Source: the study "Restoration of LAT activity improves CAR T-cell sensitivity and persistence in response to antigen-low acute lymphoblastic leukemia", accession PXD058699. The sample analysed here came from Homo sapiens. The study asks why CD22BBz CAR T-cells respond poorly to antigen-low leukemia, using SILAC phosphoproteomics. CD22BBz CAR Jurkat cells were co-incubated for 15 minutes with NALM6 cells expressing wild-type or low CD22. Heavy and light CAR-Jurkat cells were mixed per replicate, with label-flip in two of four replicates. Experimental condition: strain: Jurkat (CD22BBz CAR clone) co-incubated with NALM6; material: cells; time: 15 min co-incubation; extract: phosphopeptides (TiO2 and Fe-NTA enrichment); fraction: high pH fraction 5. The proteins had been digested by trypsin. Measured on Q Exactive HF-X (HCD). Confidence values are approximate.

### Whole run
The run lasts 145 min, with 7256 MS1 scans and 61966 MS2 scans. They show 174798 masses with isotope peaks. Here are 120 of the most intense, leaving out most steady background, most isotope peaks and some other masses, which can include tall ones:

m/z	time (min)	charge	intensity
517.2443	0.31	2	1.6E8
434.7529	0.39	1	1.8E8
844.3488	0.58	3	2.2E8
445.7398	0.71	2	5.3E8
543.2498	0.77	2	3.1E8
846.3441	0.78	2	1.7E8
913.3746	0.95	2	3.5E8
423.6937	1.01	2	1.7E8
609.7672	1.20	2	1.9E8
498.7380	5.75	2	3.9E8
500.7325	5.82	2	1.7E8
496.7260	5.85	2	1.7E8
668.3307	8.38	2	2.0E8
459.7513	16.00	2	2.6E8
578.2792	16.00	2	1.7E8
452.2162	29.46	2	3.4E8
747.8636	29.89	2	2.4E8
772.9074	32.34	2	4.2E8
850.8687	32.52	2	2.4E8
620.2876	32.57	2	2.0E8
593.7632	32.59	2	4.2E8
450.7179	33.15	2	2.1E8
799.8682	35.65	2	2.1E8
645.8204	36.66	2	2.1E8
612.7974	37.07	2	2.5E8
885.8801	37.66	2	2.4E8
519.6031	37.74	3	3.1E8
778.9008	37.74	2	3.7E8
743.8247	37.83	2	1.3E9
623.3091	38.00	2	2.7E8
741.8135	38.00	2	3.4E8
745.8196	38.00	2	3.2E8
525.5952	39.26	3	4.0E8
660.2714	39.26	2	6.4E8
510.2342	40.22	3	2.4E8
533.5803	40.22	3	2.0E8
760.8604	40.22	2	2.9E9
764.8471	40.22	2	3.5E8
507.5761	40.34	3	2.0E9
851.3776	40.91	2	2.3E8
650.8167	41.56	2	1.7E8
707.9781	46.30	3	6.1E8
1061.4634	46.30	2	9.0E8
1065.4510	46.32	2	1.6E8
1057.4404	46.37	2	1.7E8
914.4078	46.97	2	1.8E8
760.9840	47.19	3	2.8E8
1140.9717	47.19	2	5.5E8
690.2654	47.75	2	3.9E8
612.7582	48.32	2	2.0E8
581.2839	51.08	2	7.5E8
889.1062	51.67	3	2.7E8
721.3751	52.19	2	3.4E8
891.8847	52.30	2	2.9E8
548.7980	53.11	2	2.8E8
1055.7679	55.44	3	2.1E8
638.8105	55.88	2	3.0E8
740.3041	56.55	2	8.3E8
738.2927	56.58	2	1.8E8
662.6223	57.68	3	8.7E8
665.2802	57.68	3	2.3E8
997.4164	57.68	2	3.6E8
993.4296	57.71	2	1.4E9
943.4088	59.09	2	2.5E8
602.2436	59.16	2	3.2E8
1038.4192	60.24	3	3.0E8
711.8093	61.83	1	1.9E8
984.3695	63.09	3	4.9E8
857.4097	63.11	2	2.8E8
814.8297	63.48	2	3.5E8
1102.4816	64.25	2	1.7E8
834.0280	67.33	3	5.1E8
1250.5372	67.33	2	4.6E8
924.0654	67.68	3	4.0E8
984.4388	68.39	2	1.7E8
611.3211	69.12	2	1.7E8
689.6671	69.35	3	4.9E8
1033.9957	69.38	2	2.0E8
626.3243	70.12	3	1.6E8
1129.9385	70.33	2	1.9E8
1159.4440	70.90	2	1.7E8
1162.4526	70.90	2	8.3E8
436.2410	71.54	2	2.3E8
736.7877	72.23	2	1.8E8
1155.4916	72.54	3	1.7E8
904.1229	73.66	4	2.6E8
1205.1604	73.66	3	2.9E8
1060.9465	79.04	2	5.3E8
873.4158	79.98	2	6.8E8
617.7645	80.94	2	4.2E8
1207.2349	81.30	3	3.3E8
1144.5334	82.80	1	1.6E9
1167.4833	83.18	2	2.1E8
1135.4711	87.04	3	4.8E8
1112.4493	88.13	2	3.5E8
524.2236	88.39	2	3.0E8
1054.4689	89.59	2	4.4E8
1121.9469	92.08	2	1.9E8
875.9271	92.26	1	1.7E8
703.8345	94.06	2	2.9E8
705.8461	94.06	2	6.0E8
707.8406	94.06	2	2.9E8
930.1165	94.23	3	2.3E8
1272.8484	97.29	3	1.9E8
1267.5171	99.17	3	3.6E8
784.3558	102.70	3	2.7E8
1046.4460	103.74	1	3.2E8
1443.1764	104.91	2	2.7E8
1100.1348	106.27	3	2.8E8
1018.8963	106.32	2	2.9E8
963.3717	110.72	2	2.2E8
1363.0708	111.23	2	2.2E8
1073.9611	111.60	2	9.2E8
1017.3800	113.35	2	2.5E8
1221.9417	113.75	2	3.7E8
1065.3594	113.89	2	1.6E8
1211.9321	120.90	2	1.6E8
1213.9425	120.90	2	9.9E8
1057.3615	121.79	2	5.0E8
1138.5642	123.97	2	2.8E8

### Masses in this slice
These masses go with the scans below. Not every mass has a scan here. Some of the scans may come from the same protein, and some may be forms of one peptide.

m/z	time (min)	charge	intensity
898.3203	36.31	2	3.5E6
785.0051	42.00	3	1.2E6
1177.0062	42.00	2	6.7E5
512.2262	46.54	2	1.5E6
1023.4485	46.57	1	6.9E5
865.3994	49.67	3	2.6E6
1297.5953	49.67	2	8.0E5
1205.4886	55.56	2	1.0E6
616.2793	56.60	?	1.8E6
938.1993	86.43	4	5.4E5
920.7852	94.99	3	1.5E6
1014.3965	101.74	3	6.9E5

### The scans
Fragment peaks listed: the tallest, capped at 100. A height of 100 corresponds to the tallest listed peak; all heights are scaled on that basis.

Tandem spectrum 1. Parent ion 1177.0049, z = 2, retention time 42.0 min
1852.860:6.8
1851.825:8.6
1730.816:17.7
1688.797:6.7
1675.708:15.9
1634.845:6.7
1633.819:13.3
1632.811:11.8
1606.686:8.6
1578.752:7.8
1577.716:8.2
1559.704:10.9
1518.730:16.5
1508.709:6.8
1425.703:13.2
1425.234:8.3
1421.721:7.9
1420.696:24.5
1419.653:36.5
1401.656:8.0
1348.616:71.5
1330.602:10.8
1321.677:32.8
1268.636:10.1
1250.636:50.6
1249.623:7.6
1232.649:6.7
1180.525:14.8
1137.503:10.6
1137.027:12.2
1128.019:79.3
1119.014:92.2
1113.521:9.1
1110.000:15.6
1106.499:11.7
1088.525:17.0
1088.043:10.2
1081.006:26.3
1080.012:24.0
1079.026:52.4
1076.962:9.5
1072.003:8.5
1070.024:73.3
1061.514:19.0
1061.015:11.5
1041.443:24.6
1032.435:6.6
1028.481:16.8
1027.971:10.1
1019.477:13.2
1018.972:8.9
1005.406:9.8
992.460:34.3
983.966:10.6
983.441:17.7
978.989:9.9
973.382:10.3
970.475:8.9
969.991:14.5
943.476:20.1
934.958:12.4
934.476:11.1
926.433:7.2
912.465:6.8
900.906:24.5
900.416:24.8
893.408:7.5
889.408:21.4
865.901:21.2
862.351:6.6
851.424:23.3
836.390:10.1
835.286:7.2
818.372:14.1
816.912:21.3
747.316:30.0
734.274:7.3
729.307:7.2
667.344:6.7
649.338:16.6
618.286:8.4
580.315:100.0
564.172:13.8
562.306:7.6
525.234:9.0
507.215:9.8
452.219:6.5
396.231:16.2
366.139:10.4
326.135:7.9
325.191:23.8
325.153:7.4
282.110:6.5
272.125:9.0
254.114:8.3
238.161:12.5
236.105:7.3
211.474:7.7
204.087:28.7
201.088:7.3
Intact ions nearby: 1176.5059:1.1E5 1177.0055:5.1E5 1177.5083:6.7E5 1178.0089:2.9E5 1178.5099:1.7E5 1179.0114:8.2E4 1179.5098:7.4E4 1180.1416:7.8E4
Ion assignments: 238.161 = y2 | 325.191 = y3 | 396.231 = y4 | 580.315 = y6 | 747.316 = y7 | 862.351 = y8 | 1180.525 = y11 | 1348.616 = y13 | 1419.653 = y14 | 1518.730 = y15 | 1730.816 = y17 | 865.901 = y17 2+ | 1041.443 = y20 2+ | 1076.962 = y21 2+ | 201.088 = b2 | 272.125 = b3 | 835.286 = b8 | 1005.406 = b10 | 1606.686 = b16 | 562.306 = y6-H2O | 649.338 = y7-H3PO4 | 729.307 = y7-H2O | 893.408 = y9-H3PO4 | 973.382 = y9-H2O | 1250.636 = y13-H3PO4 | 1330.602 = y13-H2O | 1321.677 = y14-H3PO4 | 1401.656 = y14-H2O | 1632.811 = y17-H3PO4 | 816.912 = y17-H3PO4 2+ | 900.416 = y18-H3PO4 2+ | 992.460 = y20-H3PO4 2+ | 1032.435 = y20-H2O 2+ | 1027.971 = y21-H3PO4 2+ | 254.114 = b3-H2O | 525.234 = b6-H3PO4 | 836.390 = b9-H3PO4 | 1508.709 = b16-H3PO4 | 1675.708 = b17-H3PO4 | 1128.019 = parent-H3PO4 2+ | 564.172 = PSS(+79.97)PD internal | 1028.481 = y21-H3PO4 2+ isotope | 1633.819 = y17-H3PO4 isotope
Interpretation: AEAPSS(+79.97)PDVAPAGK(+4.03)EDS(+79.97)PSASGR(+6.02) 0.98
Source protein: PHD and RING finger domain-containing protein 1 (PHRF1, Q9P1Y6)

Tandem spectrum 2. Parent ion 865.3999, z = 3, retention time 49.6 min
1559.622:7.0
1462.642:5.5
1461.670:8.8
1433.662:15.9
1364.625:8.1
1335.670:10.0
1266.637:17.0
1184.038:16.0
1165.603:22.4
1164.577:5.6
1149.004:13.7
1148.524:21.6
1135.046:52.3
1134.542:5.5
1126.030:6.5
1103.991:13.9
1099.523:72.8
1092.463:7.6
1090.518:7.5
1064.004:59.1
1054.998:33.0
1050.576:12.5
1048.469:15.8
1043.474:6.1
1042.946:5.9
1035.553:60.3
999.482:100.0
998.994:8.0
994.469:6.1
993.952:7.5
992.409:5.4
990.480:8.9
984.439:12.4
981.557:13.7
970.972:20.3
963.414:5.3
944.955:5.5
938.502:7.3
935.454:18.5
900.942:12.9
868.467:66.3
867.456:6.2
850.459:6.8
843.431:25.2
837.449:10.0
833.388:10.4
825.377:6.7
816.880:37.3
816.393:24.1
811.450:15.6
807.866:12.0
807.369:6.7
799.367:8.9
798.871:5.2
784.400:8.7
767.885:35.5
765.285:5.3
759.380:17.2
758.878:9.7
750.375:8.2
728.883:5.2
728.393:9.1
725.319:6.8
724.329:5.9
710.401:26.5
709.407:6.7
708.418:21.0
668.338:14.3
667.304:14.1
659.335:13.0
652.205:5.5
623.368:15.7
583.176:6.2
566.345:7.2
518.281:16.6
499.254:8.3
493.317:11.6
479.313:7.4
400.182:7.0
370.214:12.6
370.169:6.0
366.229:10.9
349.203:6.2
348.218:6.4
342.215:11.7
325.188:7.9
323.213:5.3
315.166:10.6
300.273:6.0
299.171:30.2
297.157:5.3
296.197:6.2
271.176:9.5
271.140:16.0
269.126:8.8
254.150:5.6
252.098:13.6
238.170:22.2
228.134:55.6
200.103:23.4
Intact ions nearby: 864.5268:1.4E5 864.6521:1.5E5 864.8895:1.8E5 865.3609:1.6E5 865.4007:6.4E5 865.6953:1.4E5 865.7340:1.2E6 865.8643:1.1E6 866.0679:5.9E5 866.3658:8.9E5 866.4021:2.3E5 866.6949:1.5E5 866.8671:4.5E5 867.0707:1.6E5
Ion assignments: 323.213 = y3 | 493.317 = y5 | 708.418 = y7 | 837.449 = y8 | 938.502 = y9 | 1035.553 = y10 | 518.281 = y10 2+ | 1164.577 = y11 | 728.393 = y13 2+ | 843.431 = y15 2+ | 900.942 = y16 2+ | 984.439 = y17 2+ | 1048.469 = y19 2+ | 1148.524 = y21 2+ | 1184.038 = y22 2+ | 228.134 = b3 | 299.171 = b4 | 370.214 = b5 | 499.254 = b6 | 1559.622 = b15 | 784.400 = y14-NH3 2+ | 935.454 = y17-H3PO4 2+ | 970.972 = y18-H3PO4 2+ | 999.482 = y19-H3PO4 2+ | 1064.004 = y20-H3PO4 2+ | 1103.991 = y20-H2O 2+ | 1099.523 = y21-H3PO4 2+ | 1135.046 = y22-H3PO4 2+ | 1461.670 = b15-H3PO4 | 271.176 = a4 | 342.215 = a5
Interpretation: GAVAAEGAS(+79.97)DTER(+6.02)EEPTESQGLAAR(+6.02) 0.99
Source protein: PHD and RING finger domain-containing protein 1 (PHRF1, Q9P1Y6)

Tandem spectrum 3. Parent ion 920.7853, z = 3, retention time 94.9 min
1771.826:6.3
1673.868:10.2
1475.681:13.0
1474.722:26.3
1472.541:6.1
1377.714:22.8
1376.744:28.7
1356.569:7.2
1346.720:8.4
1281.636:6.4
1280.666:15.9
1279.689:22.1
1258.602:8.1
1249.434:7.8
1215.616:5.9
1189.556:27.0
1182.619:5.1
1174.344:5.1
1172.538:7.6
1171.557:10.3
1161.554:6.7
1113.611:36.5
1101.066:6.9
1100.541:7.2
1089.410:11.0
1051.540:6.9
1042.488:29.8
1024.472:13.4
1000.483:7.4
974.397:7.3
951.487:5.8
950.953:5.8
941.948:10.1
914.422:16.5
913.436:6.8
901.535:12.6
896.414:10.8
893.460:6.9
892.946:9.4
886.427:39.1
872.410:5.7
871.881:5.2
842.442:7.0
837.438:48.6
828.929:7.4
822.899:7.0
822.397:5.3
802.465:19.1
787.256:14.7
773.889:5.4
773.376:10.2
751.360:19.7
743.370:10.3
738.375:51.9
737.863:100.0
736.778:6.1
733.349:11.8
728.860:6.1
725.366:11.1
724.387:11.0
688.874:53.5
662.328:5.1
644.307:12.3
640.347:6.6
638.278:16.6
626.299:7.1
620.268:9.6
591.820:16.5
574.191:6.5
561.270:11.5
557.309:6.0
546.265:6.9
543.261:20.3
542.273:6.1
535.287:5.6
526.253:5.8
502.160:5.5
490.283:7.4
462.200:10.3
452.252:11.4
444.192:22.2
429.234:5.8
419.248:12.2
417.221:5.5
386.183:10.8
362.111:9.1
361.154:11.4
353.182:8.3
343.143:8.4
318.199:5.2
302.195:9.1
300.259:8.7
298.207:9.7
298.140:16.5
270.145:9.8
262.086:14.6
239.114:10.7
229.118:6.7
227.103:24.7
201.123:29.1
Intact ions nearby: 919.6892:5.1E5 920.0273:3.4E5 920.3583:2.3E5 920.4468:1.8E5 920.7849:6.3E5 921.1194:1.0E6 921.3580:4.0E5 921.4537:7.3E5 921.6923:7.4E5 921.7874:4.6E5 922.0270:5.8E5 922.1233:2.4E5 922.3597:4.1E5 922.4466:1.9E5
Ion assignments: 318.199 = y2 | 419.248 = y3 | 490.283 = y4 | 802.465 = y7 | 901.535 = y8 | 1113.611 = y10 | 557.309 = y10 2+ | 1474.722 = y13 | 737.863 = y13 2+ | 773.376 = y14 2+ | 1771.826 = y16 | 886.427 = y16 2+ | 950.953 = y17 2+ | 1000.483 = y18 2+ | 1100.541 = y20 2+ | 201.123 = b2 | 462.200 = b4 | 561.270 = b5 | 662.328 = b6 | 1215.616 = b11 | 1182.619 = y11-H3PO4 | 591.820 = y11-H3PO4 2+ | 1279.689 = y12-H3PO4 | 640.347 = y12-H3PO4 2+ | 1376.744 = y13-H3PO4 | 688.874 = y13-H3PO4 2+ | 728.860 = y13-H2O 2+ | 724.387 = y14-H3PO4 2+ | 1673.868 = y16-H3PO4 | 837.438 = y16-H3PO4 2+ | 941.948 = y17-H2O 2+ | 951.487 = y18-H3PO4 2+ | 1051.540 = y20-H3PO4 2+ | 1101.066 = y21-H3PO4 2+ | 444.192 = b4-H2O | 543.261 = b5-H2O | 644.307 = b6-H2O | 743.370 = b7-H2O | 842.442 = b8-H2O | 227.103 = EP internal | 229.118 = VE internal | 239.114 = TH internal | 262.086 = TC(+57.02) internal | 298.140 = PEA internal | 343.143 = VTC(+57.02)-H2O internal | 361.154 = VTC(+57.02) internal | 362.111 = PPS(+79.97) internal | 429.234 = TVVE internal | 574.191 = PPS(+79.97)PD internal
Interpretation: TVTC(+57.02)VTVVEPEAPPS(+79.97)PDVLQAATHR(+6.02) 0.95
Source protein: PHD and RING finger domain-containing protein 1 (PHRF1, Q9P1Y6)

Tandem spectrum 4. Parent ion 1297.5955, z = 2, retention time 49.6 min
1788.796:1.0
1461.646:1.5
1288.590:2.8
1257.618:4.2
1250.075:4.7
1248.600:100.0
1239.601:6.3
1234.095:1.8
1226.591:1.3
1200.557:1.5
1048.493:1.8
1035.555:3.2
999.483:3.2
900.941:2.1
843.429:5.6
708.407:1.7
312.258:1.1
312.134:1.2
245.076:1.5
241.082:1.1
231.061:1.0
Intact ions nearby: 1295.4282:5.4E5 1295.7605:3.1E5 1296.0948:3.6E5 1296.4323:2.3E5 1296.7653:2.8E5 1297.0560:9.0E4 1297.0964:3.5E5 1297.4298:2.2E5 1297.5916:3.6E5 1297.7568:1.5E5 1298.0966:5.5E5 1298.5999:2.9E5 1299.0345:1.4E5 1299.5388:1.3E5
The same neutral mass as scan 2, in a different charge state and at about the same time. Shared peaks include scan 2's y7, y10, y15 2+ and y16 2+.
Ion assignments: 708.407 = y7 | 1035.555 = y10 | 843.429 = y15 2+ | 900.941 = y16 2+ | 999.483 = y19-H3PO4 2+ | 1461.646 = b15-H3PO4 | 1788.796 = b18-H3PO4 | 1248.600 = parent-H3PO4 2+ | 1288.590 = parent-H2O 2+
Interpretation: GAVAAEGAS(+79.97)DTER(+6.02)EEPTESQGLAAR(+6.02) 0.60
Source protein: PHD and RING finger domain-containing protein 1 (PHRF1, Q9P1Y6), if the peptide is right

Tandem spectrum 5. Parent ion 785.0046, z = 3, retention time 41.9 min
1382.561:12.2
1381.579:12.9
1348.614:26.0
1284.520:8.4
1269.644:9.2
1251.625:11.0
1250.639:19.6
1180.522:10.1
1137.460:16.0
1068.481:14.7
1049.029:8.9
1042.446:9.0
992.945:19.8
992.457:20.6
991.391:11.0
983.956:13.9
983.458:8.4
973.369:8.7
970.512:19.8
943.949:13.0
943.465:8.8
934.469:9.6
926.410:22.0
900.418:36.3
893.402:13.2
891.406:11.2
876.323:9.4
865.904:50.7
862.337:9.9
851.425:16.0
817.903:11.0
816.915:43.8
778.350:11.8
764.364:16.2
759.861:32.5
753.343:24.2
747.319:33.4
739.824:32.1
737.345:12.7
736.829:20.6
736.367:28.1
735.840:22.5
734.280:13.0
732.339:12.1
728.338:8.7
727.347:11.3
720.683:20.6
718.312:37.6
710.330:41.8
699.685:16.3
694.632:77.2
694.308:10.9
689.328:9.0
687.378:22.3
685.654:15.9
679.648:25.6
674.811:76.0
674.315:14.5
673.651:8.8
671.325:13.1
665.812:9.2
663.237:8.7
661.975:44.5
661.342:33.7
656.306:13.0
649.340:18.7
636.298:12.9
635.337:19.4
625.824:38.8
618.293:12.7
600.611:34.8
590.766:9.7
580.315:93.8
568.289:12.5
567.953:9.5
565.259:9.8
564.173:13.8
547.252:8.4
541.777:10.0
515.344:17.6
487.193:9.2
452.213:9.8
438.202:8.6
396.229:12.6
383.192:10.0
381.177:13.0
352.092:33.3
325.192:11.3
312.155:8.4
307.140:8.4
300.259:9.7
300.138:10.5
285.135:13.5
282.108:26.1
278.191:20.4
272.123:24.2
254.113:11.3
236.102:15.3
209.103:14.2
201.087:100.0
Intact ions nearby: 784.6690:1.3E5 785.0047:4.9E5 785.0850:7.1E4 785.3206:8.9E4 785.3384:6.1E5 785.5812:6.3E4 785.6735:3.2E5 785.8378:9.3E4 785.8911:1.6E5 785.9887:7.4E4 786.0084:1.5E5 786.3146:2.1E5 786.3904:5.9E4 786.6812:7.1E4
Same neutral mass as scan 1, in a different charge state and at about the same time. Shared peaks include that scan's y3, y4, y6, y7, y8, y11, y13 and y17 2+.
Ion assignments: 325.192 = y3 | 396.229 = y4 | 580.315 = y6 | 747.319 = y7 | 862.337 = y8 | 991.391 = y9 | 1180.522 = y11 | 590.766 = y11 2+ | 1348.614 = y13 | 674.811 = y13 2+ | 710.330 = y14 2+ | 759.861 = y15 2+ | 865.904 = y17 2+ | 694.632 = y20 3+ | 718.312 = y21 3+ | 201.087 = b2 | 272.123 = b3 | 649.340 = y7-H3PO4 | 764.364 = y8-H3PO4 | 893.402 = y9-H3PO4 | 973.369 = y9-H2O | 487.193 = y9-H2O 2+ | 541.777 = y11-H3PO4 2+ | 1250.639 = y13-H3PO4 | 625.824 = y13-H3PO4 2+ | 665.812 = y13-H2O 2+ | 661.342 = y14-H3PO4 2+ | 816.915 = y17-H3PO4 2+ | 900.418 = y18-H3PO4 2+ | 992.457 = y20-H3PO4 2+ | 254.113 = b3-H2O | 438.202 = b5-H2O | 312.155 = PDV internal | 352.092 = PSS(+79.97) internal | 383.192 = PDVA internal | 564.173 = PSS(+79.97)PD internal | 663.237 = PSS(+79.97)PDV internal
Interpretation: AEAPSS(+79.97)PDVAPAGK(+4.03)EDS(+79.97)PSASGR(+6.02) 0.98
Source protein: PHD and RING finger domain-containing protein 1 (PHRF1, Q9P1Y6)

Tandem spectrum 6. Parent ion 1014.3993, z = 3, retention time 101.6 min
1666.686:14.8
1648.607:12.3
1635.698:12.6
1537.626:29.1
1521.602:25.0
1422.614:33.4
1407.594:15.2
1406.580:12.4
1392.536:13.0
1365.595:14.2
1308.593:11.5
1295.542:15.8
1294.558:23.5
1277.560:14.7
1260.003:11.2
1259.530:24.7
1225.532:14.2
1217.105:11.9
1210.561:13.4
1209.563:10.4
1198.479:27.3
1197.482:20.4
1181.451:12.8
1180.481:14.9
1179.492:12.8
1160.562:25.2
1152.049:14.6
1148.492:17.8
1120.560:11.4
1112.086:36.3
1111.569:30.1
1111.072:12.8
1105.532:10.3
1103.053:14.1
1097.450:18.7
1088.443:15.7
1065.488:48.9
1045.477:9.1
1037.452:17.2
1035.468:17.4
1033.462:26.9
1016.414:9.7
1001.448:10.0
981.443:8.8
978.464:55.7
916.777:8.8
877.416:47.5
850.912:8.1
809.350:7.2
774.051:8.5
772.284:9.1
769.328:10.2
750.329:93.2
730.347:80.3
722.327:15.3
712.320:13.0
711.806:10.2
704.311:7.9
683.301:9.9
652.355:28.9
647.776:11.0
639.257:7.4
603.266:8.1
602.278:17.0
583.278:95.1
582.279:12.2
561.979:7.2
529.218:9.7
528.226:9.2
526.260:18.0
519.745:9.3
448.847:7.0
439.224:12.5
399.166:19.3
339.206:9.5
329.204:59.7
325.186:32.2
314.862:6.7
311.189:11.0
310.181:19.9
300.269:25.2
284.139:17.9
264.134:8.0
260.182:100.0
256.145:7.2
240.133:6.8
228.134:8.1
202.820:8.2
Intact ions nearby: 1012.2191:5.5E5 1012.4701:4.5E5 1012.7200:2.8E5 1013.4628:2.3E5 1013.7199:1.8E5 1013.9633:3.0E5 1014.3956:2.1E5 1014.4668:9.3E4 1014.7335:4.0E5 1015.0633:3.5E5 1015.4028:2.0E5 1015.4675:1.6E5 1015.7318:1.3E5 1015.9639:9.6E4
Ion assignments: 310.181 = y2 | 439.224 = y3 | 526.260 = y4 | 583.278 = y5 | 730.347 = y6 | 877.416 = y7 | 978.464 = y8 | 1065.488 = y9 | 1225.532 = y10 | 1392.536 = y11 | 260.182 = b2 | 750.329 = b6 | 1033.462 = b8 | 1148.492 = b9 | 1406.580 = b11 | 1521.602 = b12 | 1294.558 = y11-H3PO4 | 647.776 = y11-H3PO4 2+ | 1365.595 = y12-H3PO4 | 683.301 = y12-H3PO4 2+ | 1422.614 = y13-H3PO4 | 711.806 = y13-H3PO4 2+ | 1537.626 = y14-H3PO4 | 769.328 = y14-H3PO4 2+ | 1666.686 = y15-H3PO4 | 1097.450 = y19-H3PO4 2+ | 329.204 = b3-H3PO4 | 652.355 = b6-H3PO4 | 1259.530 = b10-H2O | 1308.593 = b11-H3PO4 | 712.320 = b12-H3PO4 2+ | 256.145 = PW-CO internal | 284.139 = PW internal | 399.166 = PWD internal | 772.284 = PWDEED internal | 1407.594 = b11 isotope
Interpretation: R(+6.02)PS(+79.97)PPEPWDEEDGAS(+79.97)C(+57.02)STFFGSEER(+6.02) 0.99
Source protein: PHD and RING finger domain-containing protein 1 (PHRF1, Q9P1Y6)

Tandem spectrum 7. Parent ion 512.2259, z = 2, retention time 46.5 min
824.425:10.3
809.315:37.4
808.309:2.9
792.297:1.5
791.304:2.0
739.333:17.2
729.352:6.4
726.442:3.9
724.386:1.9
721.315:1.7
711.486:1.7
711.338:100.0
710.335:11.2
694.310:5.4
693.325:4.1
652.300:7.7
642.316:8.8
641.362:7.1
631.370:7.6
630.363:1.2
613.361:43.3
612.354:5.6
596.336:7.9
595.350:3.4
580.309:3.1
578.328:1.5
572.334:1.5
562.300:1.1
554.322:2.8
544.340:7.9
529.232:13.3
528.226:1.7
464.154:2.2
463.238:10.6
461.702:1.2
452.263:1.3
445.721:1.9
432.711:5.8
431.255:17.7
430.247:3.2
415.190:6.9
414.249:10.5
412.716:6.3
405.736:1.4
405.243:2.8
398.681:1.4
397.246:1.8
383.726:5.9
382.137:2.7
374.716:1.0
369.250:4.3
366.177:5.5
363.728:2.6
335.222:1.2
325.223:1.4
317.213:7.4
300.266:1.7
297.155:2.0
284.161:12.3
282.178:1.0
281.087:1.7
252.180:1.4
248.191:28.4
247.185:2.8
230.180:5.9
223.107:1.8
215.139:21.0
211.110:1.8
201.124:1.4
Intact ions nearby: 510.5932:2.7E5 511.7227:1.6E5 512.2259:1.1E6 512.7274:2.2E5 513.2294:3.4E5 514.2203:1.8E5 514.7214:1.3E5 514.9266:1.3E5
Ion assignments: 248.191 = y2 | 415.190 = y3 | 529.232 = y4 | 642.316 = y5 | 809.315 = y6 | 461.702 = y7 2+ | 215.139 = b2 | 382.137 = b3 | 230.180 = y2-H2O | 317.213 = y3-H3PO4 | 431.255 = y4-H3PO4 | 544.340 = y5-H3PO4 | 711.338 = y6-H3PO4 | 791.304 = y6-H2O | 824.425 = y7-H3PO4 | 412.716 = y7-H3PO4 2+ | 284.161 = b3-H3PO4 | 397.246 = b4-H3PO4 | 463.238 = parent-H3PO4 2+
Interpretation: TIS(+79.97)INS(+79.97)PK(+4.03) 0.99
Source protein: PHD and RING finger domain-containing protein 1 (PHRF1, Q9P1Y6)

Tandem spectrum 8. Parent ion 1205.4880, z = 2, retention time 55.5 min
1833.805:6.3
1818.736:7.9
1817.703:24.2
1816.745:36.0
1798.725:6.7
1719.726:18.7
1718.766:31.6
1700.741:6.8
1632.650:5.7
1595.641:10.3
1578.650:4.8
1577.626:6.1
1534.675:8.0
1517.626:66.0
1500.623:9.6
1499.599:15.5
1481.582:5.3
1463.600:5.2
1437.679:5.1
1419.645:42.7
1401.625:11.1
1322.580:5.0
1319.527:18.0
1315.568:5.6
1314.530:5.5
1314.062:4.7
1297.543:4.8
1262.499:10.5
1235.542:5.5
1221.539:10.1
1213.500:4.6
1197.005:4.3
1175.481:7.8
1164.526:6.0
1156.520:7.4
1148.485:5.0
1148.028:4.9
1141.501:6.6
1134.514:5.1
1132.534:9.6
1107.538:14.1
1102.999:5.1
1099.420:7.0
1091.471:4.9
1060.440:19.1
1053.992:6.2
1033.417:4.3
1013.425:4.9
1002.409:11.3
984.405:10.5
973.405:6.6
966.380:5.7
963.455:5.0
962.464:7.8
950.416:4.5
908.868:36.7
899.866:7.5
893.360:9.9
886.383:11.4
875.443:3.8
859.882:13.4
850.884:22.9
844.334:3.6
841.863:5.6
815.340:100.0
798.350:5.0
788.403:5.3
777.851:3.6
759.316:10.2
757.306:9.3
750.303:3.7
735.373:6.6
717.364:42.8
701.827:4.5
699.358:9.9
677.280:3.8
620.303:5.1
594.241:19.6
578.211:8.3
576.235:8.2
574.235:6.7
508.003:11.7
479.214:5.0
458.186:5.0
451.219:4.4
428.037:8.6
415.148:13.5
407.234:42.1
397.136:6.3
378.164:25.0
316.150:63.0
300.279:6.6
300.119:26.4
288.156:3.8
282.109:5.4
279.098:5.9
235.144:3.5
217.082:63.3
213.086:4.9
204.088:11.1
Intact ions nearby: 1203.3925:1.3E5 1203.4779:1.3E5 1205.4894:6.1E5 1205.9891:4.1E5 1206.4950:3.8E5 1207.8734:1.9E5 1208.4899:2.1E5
Ion assignments: 407.234 = y3 | 574.235 = y4 | 815.340 = y7 | 886.383 = y8 | 973.405 = y9 | 1060.440 = y10 | 1175.481 = y11 | 1262.499 = y12 | 1319.527 = y13 | 1517.626 = y15 | 759.316 = y15 2+ | 1632.650 = y16 | 1816.745 = y18 | 908.868 = y18 2+ | 966.380 = y19 2+ | 217.082 = b2 | 316.150 = b3 | 479.214 = b4 | 594.241 = b5 | 893.360 = b8 | 1091.471 = b10 | 1148.485 = b11 | 1595.641 = b16 | 620.303 = y6-H3PO4 | 717.364 = y7-H3PO4 | 788.403 = y8-H3PO4 | 875.443 = y9-H3PO4 | 962.464 = y10-H3PO4 | 1164.526 = y12-H3PO4 | 1221.539 = y13-H3PO4 | 1322.580 = y14-H3PO4 | 1419.645 = y15-H3PO4 | 1499.599 = y15-H2O | 750.303 = y15-H2O 2+ | 1534.675 = y16-H3PO4 | 1718.766 = y18-H3PO4 | 1798.725 = y18-H2O | 859.882 = y18-H3PO4 2+ | 899.866 = y18-H2O 2+ | 1833.805 = y19-H3PO4 | 576.235 = b5-H2O | 1577.626 = b16-H2O | 1818.736 = b19-H2O | 288.156 = a3 | 451.219 = a4 | 213.086 = DP internal | 279.098 = YD internal | 282.109 = DPS-H2O internal | 300.119 = DPS internal | 378.164 = VYD internal | 415.148 = DPSD internal | 458.186 = PTGSD internal
Interpretation: SEVYDPSDPTGSDSSAPGSS(+79.97)PER(+6.02) 0.98
Source protein: PHD and RING finger domain-containing protein 1 (PHRF1, Q9P1Y6)

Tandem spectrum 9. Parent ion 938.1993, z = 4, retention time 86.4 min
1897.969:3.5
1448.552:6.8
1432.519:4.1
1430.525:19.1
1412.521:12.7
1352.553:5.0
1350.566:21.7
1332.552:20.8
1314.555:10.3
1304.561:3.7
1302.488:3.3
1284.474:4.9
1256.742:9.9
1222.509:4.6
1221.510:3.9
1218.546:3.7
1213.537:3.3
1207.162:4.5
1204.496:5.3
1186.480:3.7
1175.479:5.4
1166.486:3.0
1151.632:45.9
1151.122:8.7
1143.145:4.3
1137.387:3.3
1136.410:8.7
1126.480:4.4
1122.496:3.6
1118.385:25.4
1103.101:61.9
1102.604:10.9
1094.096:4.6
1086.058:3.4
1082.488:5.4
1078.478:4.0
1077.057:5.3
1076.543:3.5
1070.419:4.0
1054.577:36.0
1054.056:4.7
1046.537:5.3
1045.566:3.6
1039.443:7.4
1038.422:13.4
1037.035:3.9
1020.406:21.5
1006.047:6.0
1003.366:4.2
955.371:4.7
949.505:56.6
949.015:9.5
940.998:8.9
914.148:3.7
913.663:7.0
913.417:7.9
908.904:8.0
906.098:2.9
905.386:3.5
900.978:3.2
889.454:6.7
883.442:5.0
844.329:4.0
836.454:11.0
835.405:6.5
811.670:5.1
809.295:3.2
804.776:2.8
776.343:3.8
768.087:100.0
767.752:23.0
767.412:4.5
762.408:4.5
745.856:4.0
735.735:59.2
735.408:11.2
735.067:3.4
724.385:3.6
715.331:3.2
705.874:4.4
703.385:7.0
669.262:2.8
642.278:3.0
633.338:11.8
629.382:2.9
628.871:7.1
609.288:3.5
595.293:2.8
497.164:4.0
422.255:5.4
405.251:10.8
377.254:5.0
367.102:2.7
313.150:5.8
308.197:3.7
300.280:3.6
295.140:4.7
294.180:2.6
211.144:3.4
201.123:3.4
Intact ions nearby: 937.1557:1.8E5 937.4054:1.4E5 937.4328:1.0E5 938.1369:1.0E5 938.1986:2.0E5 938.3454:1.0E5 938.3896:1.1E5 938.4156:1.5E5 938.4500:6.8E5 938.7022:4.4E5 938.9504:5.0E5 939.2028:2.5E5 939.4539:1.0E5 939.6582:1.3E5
Ion assignments: 422.255 = y4 | 1256.742 = y11 | 628.871 = y11 2+ | 836.454 = y15 2+ | 900.978 = y16 2+ | 949.505 = y17 2+ | 633.338 = y17 3+ | 1006.047 = y18 2+ | 1054.577 = y19 2+ | 703.385 = y19 3+ | 1103.101 = y20 2+ | 735.735 = y20 3+ | 1151.632 = y21 2+ | 768.087 = y21 3+ | 1136.410 = b9 | 1448.552 = b12 | 940.998 = y17-NH3 2+ | 1045.566 = y19-H2O 2+ | 1094.096 = y20-H2O 2+ | 1003.366 = b8-H2O | 1038.422 = b9-H3PO4 | 1118.385 = b9-H2O | 1222.509 = b11-H3PO4 | 1350.566 = b12-H3PO4 | 1430.525 = b12-H2O | 201.123 = a2 | 211.144 = PL internal | 295.140 = PSQ-H2O internal | 308.197 = PPL internal | 313.150 = PSQ internal | 405.251 = PPPL internal | 497.164 = HDED internal | 642.278 = PEGTQE internal
Interpretation: EVS(+79.97)LMHDEDPSQPPPLPEGTQEPHLLR(+6.02)PDAAEK(+4.03) 0.90
Source protein: PHD and RING finger domain-containing protein 1 (PHRF1, Q9P1Y6)

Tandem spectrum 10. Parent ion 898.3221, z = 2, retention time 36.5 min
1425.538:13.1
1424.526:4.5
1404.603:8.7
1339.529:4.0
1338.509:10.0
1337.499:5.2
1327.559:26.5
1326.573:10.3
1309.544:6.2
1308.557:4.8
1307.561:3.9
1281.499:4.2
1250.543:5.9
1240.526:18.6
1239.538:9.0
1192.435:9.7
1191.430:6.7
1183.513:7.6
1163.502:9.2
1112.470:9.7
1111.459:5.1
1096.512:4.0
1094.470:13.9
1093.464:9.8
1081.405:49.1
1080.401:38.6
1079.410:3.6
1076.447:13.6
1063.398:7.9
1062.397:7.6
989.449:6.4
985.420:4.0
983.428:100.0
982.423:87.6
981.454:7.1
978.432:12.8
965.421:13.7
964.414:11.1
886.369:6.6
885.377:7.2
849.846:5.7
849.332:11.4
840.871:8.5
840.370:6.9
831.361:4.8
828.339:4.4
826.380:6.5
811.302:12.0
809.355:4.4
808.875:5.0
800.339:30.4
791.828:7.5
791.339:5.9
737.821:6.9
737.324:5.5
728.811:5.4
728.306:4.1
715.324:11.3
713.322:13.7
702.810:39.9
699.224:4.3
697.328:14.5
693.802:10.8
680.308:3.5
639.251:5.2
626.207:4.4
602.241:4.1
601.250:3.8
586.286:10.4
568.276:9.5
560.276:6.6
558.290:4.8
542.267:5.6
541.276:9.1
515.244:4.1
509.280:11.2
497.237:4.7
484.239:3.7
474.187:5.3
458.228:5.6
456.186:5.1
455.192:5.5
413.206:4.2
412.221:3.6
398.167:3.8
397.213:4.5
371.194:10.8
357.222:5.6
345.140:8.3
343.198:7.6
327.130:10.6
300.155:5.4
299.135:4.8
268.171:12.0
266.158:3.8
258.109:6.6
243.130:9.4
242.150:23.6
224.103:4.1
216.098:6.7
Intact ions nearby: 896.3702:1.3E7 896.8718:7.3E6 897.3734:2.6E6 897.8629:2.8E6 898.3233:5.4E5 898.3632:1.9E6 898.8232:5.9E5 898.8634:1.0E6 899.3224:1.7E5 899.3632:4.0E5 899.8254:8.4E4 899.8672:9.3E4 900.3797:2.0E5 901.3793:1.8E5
Ion assignments: 268.171 = y2 | 397.213 = y3 | 560.276 = y4 | 697.328 = y5 | 826.380 = y6 | 989.449 = y7 | 1163.502 = y9 | 1250.543 = y10 | 1307.561 = y11 | 1404.603 = y12 | 702.810 = y12 2+ | 542.267 = y4-H2O | 680.308 = y5-NH3 | 809.355 = y6-NH3 | 693.802 = y12-H2O 2+ | 737.324 = y13-H3PO4 2+ | 849.332 = parent-H3PO4 2+ | 737.821 = y13-H3PO4 2+ isotope | 1308.557 = y11 isotope
Interpretation: S(+79.97)GS(+79.97)PGSSSYEHYESR(+6.02) 0.90
Source protein: PHD and RING finger domain-containing protein 1 (PHRF1, Q9P1Y6)

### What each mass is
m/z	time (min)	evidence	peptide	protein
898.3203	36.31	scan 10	S(+79.97)GS(+79.97)PGSSSYEHYESR(+6.02)	PHRF1
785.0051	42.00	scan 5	AEAPSS(+79.97)PDVAPAGK(+4.03)EDS(+79.97)PSASGR(+6.02)	PHRF1
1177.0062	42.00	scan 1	AEAPSS(+79.97)PDVAPAGK(+4.03)EDS(+79.97)PSASGR(+6.02)	PHRF1
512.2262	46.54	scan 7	TIS(+79.97)INS(+79.97)PK(+4.03)	PHRF1
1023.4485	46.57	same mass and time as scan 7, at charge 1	TIS(+79.97)INS(+79.97)PK(+4.03)	PHRF1
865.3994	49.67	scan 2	GAVAAEGAS(+79.97)DTER(+6.02)EEPTESQGLAAR(+6.02)	PHRF1
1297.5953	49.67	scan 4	GAVAAEGAS(+79.97)DTER(+6.02)EEPTESQGLAAR(+6.02) (uncertain)	PHRF1, if the peptide is right
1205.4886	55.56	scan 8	SEVYDPSDPTGSDSSAPGSS(+79.97)PER(+6.02)	PHRF1
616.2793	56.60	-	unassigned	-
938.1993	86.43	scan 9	EVS(+79.97)LMHDEDPSQPPPLPEGTQEPHLLR(+6.02)PDAAEK(+4.03)	PHRF1
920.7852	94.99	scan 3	TVTC(+57.02)VTVVEPEAPPS(+79.97)PDVLQAATHR(+6.02)	PHRF1
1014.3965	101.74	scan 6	R(+6.02)PS(+79.97)PPEPWDEEDGAS(+79.97)C(+57.02)STFFGSEER(+6.02)	PHRF1

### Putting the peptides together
- Scans 1, 2, 3, 5, 6, 7, 8, 9 and 10: 8 peptides of PHD and RING finger domain-containing protein 1 (PHRF1, Q9P1Y6). These scans cover residues 827-849, 862-869, 907-931, 934-983, 1093-1107 and 1322-1377 of its 1649 residues. Scan 4 may belong here too.